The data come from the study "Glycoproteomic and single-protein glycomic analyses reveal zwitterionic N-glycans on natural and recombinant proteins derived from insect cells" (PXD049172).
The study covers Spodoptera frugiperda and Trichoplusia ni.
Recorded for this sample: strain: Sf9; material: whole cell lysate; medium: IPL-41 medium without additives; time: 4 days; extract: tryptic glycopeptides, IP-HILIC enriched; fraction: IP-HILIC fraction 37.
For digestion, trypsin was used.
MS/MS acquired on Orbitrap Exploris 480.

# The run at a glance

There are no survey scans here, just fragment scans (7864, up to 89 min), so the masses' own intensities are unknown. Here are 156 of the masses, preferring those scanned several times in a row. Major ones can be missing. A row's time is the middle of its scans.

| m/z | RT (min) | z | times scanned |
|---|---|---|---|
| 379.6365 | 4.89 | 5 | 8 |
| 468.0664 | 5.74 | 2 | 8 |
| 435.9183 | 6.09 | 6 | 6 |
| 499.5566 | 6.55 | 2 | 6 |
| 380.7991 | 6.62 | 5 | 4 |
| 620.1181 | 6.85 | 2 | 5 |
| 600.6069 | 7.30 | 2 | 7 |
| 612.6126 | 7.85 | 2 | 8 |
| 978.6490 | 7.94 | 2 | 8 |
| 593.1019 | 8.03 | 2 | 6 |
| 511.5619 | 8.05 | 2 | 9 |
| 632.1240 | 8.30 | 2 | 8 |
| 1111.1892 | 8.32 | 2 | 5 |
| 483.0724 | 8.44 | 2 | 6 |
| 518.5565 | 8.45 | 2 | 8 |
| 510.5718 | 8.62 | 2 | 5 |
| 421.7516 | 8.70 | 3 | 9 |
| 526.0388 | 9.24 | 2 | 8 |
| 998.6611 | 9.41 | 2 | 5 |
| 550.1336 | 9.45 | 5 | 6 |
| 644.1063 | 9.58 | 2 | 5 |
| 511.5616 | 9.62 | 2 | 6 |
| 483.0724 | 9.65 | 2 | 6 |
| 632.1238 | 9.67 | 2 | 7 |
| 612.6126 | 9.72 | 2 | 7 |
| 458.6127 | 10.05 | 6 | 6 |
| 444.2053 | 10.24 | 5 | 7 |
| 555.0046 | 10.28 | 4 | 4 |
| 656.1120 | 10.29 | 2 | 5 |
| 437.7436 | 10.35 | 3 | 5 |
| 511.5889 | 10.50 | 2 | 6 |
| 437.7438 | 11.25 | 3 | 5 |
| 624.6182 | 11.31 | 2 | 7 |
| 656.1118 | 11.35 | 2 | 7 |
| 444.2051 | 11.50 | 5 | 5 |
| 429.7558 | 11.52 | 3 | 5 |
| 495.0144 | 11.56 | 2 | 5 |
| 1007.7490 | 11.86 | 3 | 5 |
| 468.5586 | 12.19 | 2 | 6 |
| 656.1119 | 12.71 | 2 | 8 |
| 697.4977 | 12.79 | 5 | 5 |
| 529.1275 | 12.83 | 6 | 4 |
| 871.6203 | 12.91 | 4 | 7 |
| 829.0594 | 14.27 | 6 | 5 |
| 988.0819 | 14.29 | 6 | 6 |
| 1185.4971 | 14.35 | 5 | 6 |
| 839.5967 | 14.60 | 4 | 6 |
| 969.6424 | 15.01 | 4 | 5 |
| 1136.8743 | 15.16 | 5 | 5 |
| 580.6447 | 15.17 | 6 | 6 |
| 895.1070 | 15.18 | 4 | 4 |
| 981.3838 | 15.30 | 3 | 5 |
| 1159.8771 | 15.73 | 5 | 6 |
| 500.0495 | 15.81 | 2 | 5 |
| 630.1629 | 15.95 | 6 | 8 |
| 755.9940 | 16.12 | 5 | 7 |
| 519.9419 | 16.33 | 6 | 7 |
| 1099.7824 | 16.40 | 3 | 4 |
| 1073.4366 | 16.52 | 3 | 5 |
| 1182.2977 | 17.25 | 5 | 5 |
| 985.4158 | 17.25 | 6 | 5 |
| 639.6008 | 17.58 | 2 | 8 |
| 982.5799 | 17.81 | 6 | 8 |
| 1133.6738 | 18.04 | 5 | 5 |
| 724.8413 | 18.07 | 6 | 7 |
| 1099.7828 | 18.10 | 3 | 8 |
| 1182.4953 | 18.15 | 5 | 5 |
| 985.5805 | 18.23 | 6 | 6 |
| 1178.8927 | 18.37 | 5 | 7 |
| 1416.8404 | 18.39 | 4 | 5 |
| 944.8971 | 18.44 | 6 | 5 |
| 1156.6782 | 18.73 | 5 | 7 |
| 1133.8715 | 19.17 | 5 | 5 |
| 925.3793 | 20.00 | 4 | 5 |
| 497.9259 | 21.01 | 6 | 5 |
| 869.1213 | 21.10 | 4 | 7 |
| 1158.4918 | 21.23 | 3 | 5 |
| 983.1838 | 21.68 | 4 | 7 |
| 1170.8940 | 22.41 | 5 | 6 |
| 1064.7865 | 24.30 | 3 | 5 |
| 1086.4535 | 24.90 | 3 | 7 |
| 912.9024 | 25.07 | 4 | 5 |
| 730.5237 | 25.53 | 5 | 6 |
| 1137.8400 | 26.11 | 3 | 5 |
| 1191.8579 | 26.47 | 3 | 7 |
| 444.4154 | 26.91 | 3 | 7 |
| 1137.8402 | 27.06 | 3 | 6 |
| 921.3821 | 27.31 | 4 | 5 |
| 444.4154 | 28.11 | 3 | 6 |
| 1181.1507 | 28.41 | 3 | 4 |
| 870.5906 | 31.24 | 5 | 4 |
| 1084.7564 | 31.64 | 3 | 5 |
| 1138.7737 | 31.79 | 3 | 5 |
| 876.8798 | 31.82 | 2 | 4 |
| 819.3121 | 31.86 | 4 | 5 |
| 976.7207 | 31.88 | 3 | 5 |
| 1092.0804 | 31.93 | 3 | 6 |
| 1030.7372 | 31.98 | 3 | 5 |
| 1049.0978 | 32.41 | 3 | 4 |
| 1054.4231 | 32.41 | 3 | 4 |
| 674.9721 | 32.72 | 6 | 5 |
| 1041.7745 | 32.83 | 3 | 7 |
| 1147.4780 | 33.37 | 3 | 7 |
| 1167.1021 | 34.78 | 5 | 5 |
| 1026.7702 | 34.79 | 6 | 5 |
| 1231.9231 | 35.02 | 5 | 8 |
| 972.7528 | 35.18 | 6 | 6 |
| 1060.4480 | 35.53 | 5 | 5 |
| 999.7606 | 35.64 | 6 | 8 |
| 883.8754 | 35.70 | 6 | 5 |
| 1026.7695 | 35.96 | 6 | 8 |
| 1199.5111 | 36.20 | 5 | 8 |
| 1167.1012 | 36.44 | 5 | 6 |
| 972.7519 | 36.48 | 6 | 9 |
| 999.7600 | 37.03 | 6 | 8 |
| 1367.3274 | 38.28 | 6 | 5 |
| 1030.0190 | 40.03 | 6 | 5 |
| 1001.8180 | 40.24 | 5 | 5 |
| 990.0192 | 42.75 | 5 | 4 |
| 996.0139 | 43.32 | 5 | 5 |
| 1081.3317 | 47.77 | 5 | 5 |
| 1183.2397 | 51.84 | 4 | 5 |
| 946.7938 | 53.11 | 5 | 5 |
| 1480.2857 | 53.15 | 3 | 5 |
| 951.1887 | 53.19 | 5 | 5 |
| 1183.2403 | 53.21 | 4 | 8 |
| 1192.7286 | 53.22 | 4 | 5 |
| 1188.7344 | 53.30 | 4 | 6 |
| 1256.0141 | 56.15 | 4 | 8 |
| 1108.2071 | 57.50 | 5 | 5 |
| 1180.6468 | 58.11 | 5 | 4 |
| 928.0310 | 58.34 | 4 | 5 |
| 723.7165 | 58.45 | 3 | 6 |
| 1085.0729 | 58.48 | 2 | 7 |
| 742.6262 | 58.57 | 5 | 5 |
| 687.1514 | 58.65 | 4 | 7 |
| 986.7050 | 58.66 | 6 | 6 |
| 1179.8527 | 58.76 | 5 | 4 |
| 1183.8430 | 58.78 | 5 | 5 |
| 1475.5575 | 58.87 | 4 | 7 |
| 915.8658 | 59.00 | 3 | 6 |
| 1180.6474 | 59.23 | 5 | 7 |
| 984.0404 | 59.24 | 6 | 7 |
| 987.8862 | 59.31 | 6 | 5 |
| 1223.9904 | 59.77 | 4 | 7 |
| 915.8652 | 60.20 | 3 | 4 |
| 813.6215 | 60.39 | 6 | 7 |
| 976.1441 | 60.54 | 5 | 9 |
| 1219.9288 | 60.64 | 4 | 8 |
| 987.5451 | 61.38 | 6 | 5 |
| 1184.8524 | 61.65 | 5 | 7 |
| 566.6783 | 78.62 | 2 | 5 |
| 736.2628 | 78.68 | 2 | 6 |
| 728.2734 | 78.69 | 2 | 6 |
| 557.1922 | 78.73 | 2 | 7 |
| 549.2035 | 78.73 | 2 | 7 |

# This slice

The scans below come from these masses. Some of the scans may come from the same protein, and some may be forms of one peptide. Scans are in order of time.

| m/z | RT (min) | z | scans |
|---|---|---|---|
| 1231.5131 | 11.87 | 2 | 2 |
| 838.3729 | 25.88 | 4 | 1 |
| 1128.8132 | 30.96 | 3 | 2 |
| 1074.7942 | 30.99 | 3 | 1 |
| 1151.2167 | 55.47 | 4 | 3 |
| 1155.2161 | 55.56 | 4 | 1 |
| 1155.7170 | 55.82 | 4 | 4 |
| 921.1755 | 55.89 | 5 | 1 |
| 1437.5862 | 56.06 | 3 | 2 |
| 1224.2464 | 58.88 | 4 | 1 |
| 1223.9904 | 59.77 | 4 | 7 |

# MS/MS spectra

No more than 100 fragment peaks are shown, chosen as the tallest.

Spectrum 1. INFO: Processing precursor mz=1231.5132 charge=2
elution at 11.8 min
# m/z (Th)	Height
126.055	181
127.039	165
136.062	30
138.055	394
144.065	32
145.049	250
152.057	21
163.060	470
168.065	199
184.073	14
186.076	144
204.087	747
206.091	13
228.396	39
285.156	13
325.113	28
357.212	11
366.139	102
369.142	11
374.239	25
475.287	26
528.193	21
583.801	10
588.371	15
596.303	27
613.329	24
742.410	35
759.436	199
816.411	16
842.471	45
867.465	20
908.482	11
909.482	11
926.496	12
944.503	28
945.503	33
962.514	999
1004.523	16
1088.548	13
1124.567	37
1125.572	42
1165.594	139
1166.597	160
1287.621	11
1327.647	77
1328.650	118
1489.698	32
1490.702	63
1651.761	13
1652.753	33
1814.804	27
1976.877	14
ID: GN[+1702.5813]LTNLK
Assignment confidence: 90%
Protein: Trehalase (LOC118280632, A0A9R0ERY3)
Annotated peaks: ox HexNAc fragment (138.055); ox HexNAc fragment (144.065); ox HexNAc-2H2O (168.065); ox HexNAc-H2O (186.076); ox HexNAc (204.087); b3 (285.156); y3-17 (357.212); ox HexHexNAc (366.139); y3 (374.239); y4 (475.287); ox Hex2HexNAc (528.193); y5 (588.371); b6-17 (596.303); b6 (613.329); Y0 (759.436); Y1 (962.514); Y2 (1165.594); Y2 M+1 (1166.597); Y3 (1327.647); Y3 M+1 (1328.650); Y4 (1489.698); Y5 (1651.761)

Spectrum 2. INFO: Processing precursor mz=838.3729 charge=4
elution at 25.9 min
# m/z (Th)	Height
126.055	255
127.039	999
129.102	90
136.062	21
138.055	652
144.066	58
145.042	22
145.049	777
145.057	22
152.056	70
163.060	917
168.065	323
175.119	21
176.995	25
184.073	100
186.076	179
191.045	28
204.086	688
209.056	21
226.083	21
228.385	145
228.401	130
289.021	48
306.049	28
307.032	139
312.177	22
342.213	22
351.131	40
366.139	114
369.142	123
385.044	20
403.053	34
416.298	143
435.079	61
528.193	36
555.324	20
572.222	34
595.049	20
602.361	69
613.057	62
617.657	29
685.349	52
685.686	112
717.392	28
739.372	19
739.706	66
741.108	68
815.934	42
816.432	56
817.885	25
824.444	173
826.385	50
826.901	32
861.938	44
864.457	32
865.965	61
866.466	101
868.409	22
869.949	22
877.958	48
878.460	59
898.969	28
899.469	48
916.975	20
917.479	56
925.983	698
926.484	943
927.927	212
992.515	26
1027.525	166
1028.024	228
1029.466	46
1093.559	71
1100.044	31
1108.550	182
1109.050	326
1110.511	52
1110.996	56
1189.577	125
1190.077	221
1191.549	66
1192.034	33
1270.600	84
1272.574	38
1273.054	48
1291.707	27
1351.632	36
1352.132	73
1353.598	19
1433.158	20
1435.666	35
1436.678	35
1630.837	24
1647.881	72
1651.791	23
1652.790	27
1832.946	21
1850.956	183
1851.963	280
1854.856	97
ID: KAAAN[+1702.5813]VTQFDADLRK
Assignment confidence: 90%
Protein: Adenosine deaminase (SFRICE_006874, A0A2H1VBV3)
Annotated peaks: y1-18 (129.102); ox HexNAc fragment (138.055); ox HexNAc fragment (144.066); ox HexNAc-2H2O (168.065); ox HexNAc-H2O (186.076); ox HexNAc (204.086); b4 (342.213); ox HexHexNAc (366.139); y3 (416.298); ox Hex2HexNAc (528.193); b6 (555.324); y5 (602.361); Y1^3 (617.657); Y2^3 (685.349); Y2^3 M+1 (685.686); y6 (717.392); Y3^3 (739.372); Y0^2 (824.444); y7 (864.457); Y1^2 (925.983); Y1^2 M+1 (926.484); y8 (992.515); Y2^2 (1027.525); Y2^2 M+1 (1028.024); y9 (1093.559); Y3^2 (1108.550); Y3^2 M+1 (1109.050); Y4^2 (1189.577); Y4^2 M+1 (1190.077); Y5^2 (1270.600); Y0 (1647.881); Y1 (1850.956); Y1 M+1 (1851.963)

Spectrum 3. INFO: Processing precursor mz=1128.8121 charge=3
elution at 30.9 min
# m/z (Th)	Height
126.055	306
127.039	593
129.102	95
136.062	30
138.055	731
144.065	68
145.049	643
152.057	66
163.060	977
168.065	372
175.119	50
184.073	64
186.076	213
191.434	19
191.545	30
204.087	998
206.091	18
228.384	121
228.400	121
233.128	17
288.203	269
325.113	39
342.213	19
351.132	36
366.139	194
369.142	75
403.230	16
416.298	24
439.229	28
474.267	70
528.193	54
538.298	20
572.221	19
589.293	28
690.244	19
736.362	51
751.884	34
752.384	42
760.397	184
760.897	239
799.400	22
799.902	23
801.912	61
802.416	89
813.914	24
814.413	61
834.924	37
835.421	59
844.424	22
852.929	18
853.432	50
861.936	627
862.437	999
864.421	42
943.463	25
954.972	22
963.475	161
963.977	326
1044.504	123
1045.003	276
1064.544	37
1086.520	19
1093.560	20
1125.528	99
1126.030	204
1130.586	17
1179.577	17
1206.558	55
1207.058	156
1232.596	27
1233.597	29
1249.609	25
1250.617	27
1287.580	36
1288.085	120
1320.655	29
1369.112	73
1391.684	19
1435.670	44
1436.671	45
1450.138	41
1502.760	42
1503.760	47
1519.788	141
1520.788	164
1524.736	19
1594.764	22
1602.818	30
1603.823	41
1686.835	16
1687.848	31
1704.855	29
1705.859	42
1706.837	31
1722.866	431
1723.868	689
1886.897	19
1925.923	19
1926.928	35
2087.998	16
ID: KAAAN[+1864.6342]VTQFDADLR
Assignment confidence: 90%
Protein: Adenosine deaminase (SFRICE_006874, A0A2H1VBV3)
Annotated peaks: ox HexNAc fragment (138.055); ox HexNAc fragment (144.065); ox HexNAc-2H2O (168.065); y1 (175.119); ox HexNAc-H2O (186.076); ox HexNAc (204.087); y2 (288.203); b4 (342.213); ox HexHexNAc (366.139); y3 (403.230); b5-17 (439.229); y4 (474.267); ox Hex2HexNAc (528.193); b6-17 (538.298); y5 (589.293); y6 (736.362); Y0^2 (760.397); Y0^2 M+1 (760.897); Y1^2 (861.936); Y1^2 M+1 (862.437); y7 (864.421); Y2^2 (963.475); Y2^2 M+1 (963.977); Y3^2 (1044.504); Y3^2 M+1 (1045.003); y9 (1064.544); Y4^2 (1125.528); Y4^2 M+1 (1126.030); Y5^2 (1206.558); b12 (1232.596); b12 M+1 (1233.597); y11 (1249.609); y11 M+1 (1250.617); y12 (1320.655); y13 (1391.684); Y0 (1519.788); Y0 M+1 (1520.788); Y1 (1722.866); Y1 M+1 (1723.868); Y3 (2087.998)

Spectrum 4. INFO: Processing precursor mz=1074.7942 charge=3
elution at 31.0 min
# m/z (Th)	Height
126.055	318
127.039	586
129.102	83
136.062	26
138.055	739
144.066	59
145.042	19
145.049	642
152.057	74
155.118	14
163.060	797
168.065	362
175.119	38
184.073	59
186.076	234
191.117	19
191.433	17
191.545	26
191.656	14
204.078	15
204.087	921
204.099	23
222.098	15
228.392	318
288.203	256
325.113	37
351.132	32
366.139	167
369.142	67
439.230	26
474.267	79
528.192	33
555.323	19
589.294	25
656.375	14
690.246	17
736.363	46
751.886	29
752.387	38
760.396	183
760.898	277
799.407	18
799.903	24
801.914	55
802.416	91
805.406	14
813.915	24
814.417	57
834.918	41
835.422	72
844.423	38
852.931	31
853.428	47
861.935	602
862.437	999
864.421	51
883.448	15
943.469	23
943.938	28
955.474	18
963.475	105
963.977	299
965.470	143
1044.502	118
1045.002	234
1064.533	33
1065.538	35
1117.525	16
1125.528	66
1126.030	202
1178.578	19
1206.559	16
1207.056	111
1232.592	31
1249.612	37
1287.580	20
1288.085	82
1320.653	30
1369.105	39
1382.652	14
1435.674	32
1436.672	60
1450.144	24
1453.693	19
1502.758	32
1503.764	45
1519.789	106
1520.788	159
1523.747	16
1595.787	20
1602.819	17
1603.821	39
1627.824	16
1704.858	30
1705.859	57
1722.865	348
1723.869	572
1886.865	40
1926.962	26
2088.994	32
ID: KAAAN[+1702.5813]VTQFDADLR
Assignment confidence: 90%
Protein: Adenosine deaminase (SFRICE_006874, A0A2H1VBV3)
Annotated peaks: ox HexNAc fragment (138.055); ox HexNAc fragment (144.066); ox HexNAc-2H2O (168.065); y1 (175.119); ox HexNAc-H2O (186.076); ox HexNAc (204.087); y2 (288.203); ox HexHexNAc (366.139); b5-17 (439.230); y4 (474.267); ox Hex2HexNAc (528.192); b6 (555.323); y5 (589.294); b7 (656.375); y6 (736.363); Y0^2 (760.396); Y0^2 M+1 (760.898); Y1^2 (861.935); Y1^2 M+1 (862.437); y7 (864.421); Y2^2 (963.475); y8 (965.470); Y3^2 (1044.502); Y3^2 M+1 (1045.002); y9 (1064.533); y9 M+1 (1065.538); Y4^2 (1125.528); y10 (1178.578); Y5^2 (1206.559); b12 (1232.592); y11 (1249.612); y12 (1320.653); Y0 (1519.789); Y0 M+1 (1520.788); Y1 (1722.865); Y1 M+1 (1723.869)

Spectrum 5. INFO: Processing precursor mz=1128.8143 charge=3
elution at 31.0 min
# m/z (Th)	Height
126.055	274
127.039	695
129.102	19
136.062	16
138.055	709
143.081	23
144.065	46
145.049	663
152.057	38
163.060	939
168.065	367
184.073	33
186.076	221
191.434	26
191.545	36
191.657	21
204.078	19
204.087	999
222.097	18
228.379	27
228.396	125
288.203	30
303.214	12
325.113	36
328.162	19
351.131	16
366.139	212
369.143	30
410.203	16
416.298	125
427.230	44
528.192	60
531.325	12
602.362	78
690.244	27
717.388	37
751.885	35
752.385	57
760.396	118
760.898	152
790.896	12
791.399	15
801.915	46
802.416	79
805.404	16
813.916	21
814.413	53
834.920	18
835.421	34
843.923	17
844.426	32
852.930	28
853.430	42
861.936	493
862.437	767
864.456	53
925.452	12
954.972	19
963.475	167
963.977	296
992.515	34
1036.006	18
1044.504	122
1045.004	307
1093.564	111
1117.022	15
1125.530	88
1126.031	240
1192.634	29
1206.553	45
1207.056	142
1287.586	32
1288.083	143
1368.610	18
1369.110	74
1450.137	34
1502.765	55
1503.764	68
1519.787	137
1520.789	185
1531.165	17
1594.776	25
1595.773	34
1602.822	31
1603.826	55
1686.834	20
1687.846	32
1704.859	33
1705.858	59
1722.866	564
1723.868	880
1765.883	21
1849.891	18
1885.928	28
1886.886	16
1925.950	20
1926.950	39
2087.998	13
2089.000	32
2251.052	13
ID: AAAN[+1864.6342]VTQFDADLRK
Assignment confidence: 90%
Protein: Adenosine deaminase (SFRICE_006874, A0A2H1VBV3)
Annotated peaks: y1-18 (129.102); ox HexNAc fragment (138.055); b2 (143.081); ox HexNAc fragment (144.065); ox HexNAc-2H2O (168.065); ox HexNAc-H2O (186.076); ox HexNAc (204.087); y2 (303.214); b4 (328.162); ox HexHexNAc (366.139); b5-17 (410.203); y3 (416.298); b5 (427.230); ox Hex2HexNAc (528.192); y4 (531.325); y5 (602.362); y6 (717.388); Y0^2 (760.396); Y0^2 M+1 (760.898); Y1^2 (861.936); Y1^2 M+1 (862.437); y7 (864.456); Y2^2 (963.475); Y2^2 M+1 (963.977); y8 (992.515); Y3^2 (1044.504); y9 (1093.564); Y4^2 (1125.530); y10 (1192.634); Y5^2 (1206.553); Y0 (1519.787); Y0 M+1 (1520.789); Y1 (1722.866); Y1 M+1 (1723.868); Y2 (1925.950); Y2 M+1 (1926.950); Y3 (2087.998)

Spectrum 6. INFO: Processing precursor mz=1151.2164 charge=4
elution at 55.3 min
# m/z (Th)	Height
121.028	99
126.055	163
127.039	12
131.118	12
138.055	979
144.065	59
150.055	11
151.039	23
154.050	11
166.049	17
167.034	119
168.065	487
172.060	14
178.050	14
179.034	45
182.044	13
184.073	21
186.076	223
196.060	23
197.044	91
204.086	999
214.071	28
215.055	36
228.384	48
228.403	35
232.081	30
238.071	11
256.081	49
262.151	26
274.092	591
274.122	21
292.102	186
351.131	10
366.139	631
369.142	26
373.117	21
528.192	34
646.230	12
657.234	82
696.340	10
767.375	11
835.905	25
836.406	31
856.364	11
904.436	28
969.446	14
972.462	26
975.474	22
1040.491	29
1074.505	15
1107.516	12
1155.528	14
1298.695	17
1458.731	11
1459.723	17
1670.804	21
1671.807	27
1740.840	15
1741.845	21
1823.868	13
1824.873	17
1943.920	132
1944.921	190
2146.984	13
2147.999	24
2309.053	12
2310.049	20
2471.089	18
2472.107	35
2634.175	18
ID: LC[+57.0215]PDC[+57.0215]PLLAPLN[+2861.0001]DSR
Assignment confidence: 90%
Protein: Alpha-2-HS-glycoprotein (AHSG, P12763, Bos taurus), a common contaminant
Annotated peaks: ox HexNAc fragment (138.055); ox HexNAc fragment (144.065); ox HexNAc-2H2O (168.065); ox HexNAc-H2O (186.076); ox HexNAc (204.086); y2 (262.151); ox NeuAc-H2O (274.092); b2 (274.122); ox NeuAc (292.102); ox HexHexNAc (366.139); internal C[+57.0215]PD (373.117); ox Hex2HexNAc (528.192); b5 (646.230); ox HexHexNAcNeuAc (657.234); internal PDC[+57.0215]PLL (696.340); b7 (856.364); b8 (969.446); Y1^2 (972.462); b9 (1040.491); Y0 (1740.840); Y0 M+1 (1741.845); Y1 (1943.920); Y1 M+1 (1944.921); Y2 (2146.984); Y2 M+1 (2147.999); Y3 (2309.053); Y3 M+1 (2310.049); Y4 (2471.089); Y4 M+1 (2472.107)

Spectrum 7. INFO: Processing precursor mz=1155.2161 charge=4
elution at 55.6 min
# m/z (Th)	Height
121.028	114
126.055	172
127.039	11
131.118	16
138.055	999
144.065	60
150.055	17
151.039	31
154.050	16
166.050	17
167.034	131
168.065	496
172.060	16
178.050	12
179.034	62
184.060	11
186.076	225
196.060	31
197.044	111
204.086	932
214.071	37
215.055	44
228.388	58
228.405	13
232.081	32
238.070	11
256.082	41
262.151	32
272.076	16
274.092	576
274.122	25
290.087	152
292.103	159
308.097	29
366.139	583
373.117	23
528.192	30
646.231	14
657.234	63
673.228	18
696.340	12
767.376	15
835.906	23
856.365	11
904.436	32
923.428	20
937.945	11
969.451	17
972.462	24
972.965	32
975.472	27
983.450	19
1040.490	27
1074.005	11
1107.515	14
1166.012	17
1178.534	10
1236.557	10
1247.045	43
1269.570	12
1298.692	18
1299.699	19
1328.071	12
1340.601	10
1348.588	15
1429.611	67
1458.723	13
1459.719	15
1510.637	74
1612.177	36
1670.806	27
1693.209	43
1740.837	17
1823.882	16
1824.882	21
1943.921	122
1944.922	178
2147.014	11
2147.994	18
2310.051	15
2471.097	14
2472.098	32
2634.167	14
ID: LC[+57.0215]PDC[+57.0215]PLLAPLN[+2876.9950]DSR
Assignment confidence: 90%
Protein: Alpha-2-HS-glycoprotein (AHSG, P12763, Bos taurus), a common contaminant
Annotated peaks: ox HexNAc fragment (138.055); ox HexNAc fragment (144.065); ox HexNAc-2H2O (168.065); ox HexNAc-H2O (186.076); ox HexNAc (204.086); y2 (262.151); ox NeuAc-H2O (274.092); b2 (274.122); ox NeuGc-H2O (290.087); ox NeuAc (292.103); ox NeuGc (308.097); ox HexHexNAc (366.139); internal C[+57.0215]PD (373.117); ox Hex2HexNAc (528.192); b5 (646.231); ox HexHexNAcNeuAc (657.234); internal PDC[+57.0215]PLL (696.340); b7 (856.365); b8 (969.451); Y1^2 (972.462); Y1^2 M+1 (972.965); b9 (1040.490); Y2^2 (1074.005); Y0 (1740.837); Y1 (1943.921); Y1 M+1 (1944.922); Y2 (2147.014); Y4 (2471.097); Y4 M+1 (2472.098)

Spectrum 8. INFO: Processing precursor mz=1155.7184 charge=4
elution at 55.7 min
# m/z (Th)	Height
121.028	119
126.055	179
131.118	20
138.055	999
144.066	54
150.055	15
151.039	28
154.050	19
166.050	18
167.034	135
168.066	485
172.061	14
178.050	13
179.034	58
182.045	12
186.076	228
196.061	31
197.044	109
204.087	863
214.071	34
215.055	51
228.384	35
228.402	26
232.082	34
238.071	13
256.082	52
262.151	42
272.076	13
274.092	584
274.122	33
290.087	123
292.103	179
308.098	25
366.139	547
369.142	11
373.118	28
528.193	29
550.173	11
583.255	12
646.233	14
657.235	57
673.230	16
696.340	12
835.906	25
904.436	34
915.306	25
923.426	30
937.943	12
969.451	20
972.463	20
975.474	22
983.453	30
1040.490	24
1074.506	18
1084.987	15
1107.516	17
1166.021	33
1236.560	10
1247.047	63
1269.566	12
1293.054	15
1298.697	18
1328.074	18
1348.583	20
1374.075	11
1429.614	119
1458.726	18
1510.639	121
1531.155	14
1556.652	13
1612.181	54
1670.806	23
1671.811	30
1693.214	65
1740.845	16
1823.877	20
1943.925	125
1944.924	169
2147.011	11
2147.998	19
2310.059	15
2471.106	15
ID: LC[+57.0215]PDC[+57.0215]PLLAPLN[+2876.9950]DSR at M+2
Assignment confidence: 90%
Protein: Alpha-2-HS-glycoprotein (AHSG, P12763, Bos taurus), a common contaminant
Annotated peaks: ox HexNAc fragment (138.055); ox HexNAc fragment (144.066); ox HexNAc-2H2O (168.066); ox HexNAc-H2O (186.076); ox HexNAc (204.087); y2 (262.151); ox NeuAc-H2O (274.092); b2 (274.122); ox NeuGc-H2O (290.087); ox NeuAc (292.103); ox NeuGc (308.098); ox HexHexNAc (366.139); internal C[+57.0215]PD (373.118); ox Hex2HexNAc (528.193); internal PDC[+57.0215]PL (583.255); b5 (646.233); ox HexHexNAcNeuAc (657.235); internal PDC[+57.0215]PLL (696.340); b8 (969.451); Y1^2 (972.463); b9 (1040.490); Y0 (1740.845); Y1 (1943.925); Y1 M+1 (1944.924); Y2 (2147.011); Y2 M+1 (2147.998); Y4 (2471.106)

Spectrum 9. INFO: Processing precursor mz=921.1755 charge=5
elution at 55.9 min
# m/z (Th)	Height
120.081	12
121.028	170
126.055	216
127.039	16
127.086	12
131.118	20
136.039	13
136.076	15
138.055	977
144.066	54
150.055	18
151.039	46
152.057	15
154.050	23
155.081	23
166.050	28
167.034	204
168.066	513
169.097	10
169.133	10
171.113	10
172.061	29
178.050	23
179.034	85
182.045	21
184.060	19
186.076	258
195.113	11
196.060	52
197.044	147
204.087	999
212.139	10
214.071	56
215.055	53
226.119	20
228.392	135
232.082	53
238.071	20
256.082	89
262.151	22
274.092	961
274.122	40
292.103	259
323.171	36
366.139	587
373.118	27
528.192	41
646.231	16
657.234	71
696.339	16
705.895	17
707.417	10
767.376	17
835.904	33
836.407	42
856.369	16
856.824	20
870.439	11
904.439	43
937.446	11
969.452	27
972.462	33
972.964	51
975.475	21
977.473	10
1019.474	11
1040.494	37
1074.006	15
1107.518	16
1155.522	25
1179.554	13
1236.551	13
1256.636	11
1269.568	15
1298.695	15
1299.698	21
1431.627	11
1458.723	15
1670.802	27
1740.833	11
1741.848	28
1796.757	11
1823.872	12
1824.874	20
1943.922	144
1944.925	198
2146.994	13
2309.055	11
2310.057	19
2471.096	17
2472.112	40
ID: LC[+57.0215]PDC[+57.0215]PLLAPLN[+2861.0001]DSR
Assignment confidence: 90%
Protein: Alpha-2-HS-glycoprotein (AHSG, P12763, Bos taurus), a common contaminant
Annotated peaks: ox HexNAc fragment (138.055); ox HexNAc fragment (144.066); ox HexNAc-2H2O (168.066); internal AP (169.097); ox HexNAc-H2O (186.076); ox HexNAc (204.087); y2 (262.151); ox NeuAc-H2O (274.092); b2 (274.122); ox NeuAc (292.103); ox HexHexNAc (366.139); internal C[+57.0215]PD (373.118); ox Hex2HexNAc (528.192); b5 (646.231); ox HexHexNAcNeuAc (657.234); internal PDC[+57.0215]PLL (696.339); b7 (856.369); b8 (969.452); Y1^2 (972.462); Y1^2 M+1 (972.964); b9 (1040.494); Y2^2 (1074.006); Y0 (1740.833); Y1 (1943.922); Y1 M+1 (1944.925); Y2 (2146.994); Y3 (2309.055); Y3 M+1 (2310.057); Y4 (2471.096); Y4 M+1 (2472.112)

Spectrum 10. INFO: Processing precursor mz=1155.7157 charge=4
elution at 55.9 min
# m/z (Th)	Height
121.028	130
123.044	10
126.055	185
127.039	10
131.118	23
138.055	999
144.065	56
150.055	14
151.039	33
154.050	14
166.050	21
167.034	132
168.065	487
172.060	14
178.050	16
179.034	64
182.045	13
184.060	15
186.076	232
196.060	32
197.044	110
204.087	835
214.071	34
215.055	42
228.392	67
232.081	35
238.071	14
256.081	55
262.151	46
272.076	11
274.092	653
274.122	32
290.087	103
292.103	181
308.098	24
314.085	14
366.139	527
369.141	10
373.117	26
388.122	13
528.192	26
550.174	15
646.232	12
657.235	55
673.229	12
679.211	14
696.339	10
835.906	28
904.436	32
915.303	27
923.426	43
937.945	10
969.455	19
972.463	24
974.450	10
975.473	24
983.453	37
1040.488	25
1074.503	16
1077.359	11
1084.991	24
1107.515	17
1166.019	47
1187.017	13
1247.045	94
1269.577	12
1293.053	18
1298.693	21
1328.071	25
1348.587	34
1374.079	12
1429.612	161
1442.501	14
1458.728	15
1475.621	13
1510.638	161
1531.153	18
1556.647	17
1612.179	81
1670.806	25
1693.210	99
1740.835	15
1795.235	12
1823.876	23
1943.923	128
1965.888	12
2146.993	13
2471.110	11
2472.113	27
ID: LC[+57.0215]PDC[+57.0215]PLLAPLN[+2876.9950]DSR at M+2
Assignment confidence: 90%
Protein: Alpha-2-HS-glycoprotein (AHSG, P12763, Bos taurus), a common contaminant
Annotated peaks: ox HexNAc fragment (138.055); ox HexNAc fragment (144.065); ox HexNAc-2H2O (168.065); ox HexNAc-H2O (186.076); ox HexNAc (204.087); y2 (262.151); ox NeuAc-H2O (274.092); b2 (274.122); ox NeuGc-H2O (290.087); ox NeuAc (292.103); ox NeuGc (308.098); ox HexHexNAc (366.139); internal C[+57.0215]PD (373.117); ox Hex2HexNAc (528.192); b5 (646.232); ox HexHexNAcNeuAc (657.235); internal PDC[+57.0215]PLL (696.339); b8 (969.455); Y1^2 (972.463); b9 (1040.488); Y0 (1740.835); Y1 (1943.923); Y2 (2146.993); Y4 (2471.110); Y4 M+1 (2472.113)

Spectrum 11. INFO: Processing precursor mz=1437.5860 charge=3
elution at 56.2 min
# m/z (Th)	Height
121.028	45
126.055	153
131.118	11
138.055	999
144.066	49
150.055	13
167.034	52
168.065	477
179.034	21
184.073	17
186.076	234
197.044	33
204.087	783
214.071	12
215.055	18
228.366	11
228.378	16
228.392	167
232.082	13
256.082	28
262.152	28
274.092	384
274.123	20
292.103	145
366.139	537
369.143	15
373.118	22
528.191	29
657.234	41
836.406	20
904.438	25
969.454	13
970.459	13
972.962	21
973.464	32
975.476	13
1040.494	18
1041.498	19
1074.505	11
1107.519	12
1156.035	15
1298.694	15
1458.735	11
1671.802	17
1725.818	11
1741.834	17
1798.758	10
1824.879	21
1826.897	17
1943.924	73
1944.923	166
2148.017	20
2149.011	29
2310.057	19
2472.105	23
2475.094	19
ID: no peptide assigned

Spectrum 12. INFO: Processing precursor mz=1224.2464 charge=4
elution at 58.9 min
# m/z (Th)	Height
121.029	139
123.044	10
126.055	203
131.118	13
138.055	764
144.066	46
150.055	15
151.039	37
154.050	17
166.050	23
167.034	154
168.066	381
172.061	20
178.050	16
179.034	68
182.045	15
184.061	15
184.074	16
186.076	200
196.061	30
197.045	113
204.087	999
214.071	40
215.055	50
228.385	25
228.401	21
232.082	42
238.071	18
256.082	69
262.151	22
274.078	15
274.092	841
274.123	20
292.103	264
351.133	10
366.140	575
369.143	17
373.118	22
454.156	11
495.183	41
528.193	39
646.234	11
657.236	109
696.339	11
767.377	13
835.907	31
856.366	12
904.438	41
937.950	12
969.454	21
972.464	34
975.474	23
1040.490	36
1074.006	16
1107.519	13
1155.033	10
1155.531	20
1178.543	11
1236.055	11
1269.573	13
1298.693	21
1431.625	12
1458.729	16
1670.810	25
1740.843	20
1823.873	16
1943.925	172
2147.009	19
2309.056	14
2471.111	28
ID: LC[+57.0215]PDC[+57.0215]PLLAPLN[+3152.0955]DSR at M+1
Assignment confidence: 90%
Protein: Alpha-2-HS-glycoprotein (AHSG, P12763, Bos taurus), a common contaminant
Annotated peaks: ox HexNAc fragment (138.055); ox HexNAc fragment (144.066); ox HexNAc-2H2O (168.066); ox HexNAc-H2O (186.076); ox HexNAc (204.087); y2 (262.151); ox NeuAc-H2O (274.092); b2 (274.123); ox NeuAc (292.103); ox HexHexNAc (366.140); internal C[+57.0215]PD (373.118); ox Hex2HexNAc (528.193); b5 (646.234); ox HexHexNAcNeuAc (657.236); internal PDC[+57.0215]PLL (696.339); b7 (856.366); b8 (969.454); Y1^2 (972.464); b9 (1040.490); Y2^2 (1074.006); Y3^2 (1155.033); Y3^2 M+1 (1155.531); Y4^2 (1236.055); Y0 (1740.843); Y1 (1943.925); Y2 (2147.009); Y3 (2309.056); Y4 (2471.111)

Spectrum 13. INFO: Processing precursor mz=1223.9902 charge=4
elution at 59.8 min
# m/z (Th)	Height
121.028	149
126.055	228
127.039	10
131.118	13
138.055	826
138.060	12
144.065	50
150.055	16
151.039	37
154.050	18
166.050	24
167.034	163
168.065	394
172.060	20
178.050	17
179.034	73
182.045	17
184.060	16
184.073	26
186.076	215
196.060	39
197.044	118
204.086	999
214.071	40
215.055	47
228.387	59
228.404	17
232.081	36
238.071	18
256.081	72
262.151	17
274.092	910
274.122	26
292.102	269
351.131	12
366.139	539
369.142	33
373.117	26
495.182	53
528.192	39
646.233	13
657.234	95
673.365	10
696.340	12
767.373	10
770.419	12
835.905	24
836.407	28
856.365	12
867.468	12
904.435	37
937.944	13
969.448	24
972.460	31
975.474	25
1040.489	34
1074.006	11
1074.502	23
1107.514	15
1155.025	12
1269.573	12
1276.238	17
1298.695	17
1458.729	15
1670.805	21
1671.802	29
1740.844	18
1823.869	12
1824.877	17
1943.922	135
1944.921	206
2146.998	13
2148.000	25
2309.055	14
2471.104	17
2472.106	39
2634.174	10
ID: LC[+57.0215]PDC[+57.0215]PLLAPLN[+3152.0955]DSR
Assignment confidence: 90%
Protein: Alpha-2-HS-glycoprotein (AHSG, P12763, Bos taurus), a common contaminant
Annotated peaks: ox HexNAc fragment (138.055); ox HexNAc fragment (144.065); ox HexNAc-2H2O (168.065); ox HexNAc-H2O (186.076); ox HexNAc (204.086); y2 (262.151); ox NeuAc-H2O (274.092); b2 (274.122); ox NeuAc (292.102); ox HexHexNAc (366.139); internal C[+57.0215]PD (373.117); ox Hex2HexNAc (528.192); b5 (646.233); ox HexHexNAcNeuAc (657.234); internal PDC[+57.0215]PLL (696.340); b7 (856.365); y8-18 (867.468); b8 (969.448); Y1^2 (972.460); b9 (1040.489); Y2^2 (1074.006); Y2^2 M+1 (1074.502); Y3^2 (1155.025); Y0 (1740.844); Y1 (1943.922); Y1 M+1 (1944.921); Y2 (2146.998); Y2 M+1 (2148.000); Y3 (2309.055); Y4 (2471.104); Y4 M+1 (2472.106)

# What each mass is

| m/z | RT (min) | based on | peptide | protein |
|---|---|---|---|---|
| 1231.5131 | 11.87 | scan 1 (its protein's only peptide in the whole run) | GN[+1702.5813]LTNLK | Trehalase (A0A9R0ERY3) (rests on one peptide) |
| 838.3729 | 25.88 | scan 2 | KAAAN[+1702.5813]VTQFDADLRK | Adenosine deaminase (A0A2H1VBV3) |
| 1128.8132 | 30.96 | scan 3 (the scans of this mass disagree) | KAAAN[+1864.6342]VTQFDADLR | Adenosine deaminase (A0A2H1VBV3) |
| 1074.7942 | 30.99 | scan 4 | KAAAN[+1702.5813]VTQFDADLR | Adenosine deaminase (A0A2H1VBV3) |
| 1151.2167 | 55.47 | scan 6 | LC[+57.0215]PDC[+57.0215]PLLAPLN[+2861.0001]DSR | AHSG of Bos taurus, a contaminant |
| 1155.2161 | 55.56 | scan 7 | LC[+57.0215]PDC[+57.0215]PLLAPLN[+2876.9950]DSR | AHSG of Bos taurus, a contaminant |
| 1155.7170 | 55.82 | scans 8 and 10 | LC[+57.0215]PDC[+57.0215]PLLAPLN[+2876.9950]DSR at M+2 | AHSG of Bos taurus, a contaminant |
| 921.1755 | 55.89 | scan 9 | LC[+57.0215]PDC[+57.0215]PLLAPLN[+2861.0001]DSR | AHSG of Bos taurus, a contaminant |
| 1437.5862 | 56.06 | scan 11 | unknown | - |
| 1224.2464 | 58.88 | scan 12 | LC[+57.0215]PDC[+57.0215]PLLAPLN[+3152.0955]DSR at M+1 | AHSG of Bos taurus, a contaminant |
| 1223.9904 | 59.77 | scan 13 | LC[+57.0215]PDC[+57.0215]PLLAPLN[+3152.0955]DSR | AHSG of Bos taurus, a contaminant |

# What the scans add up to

- Scans 2, 3, 4 and 5: 3 peptides of Adenosine deaminase (SFRICE_006874, A0A2H1VBV3). These scans cover residues 159-173 of its 576 residues.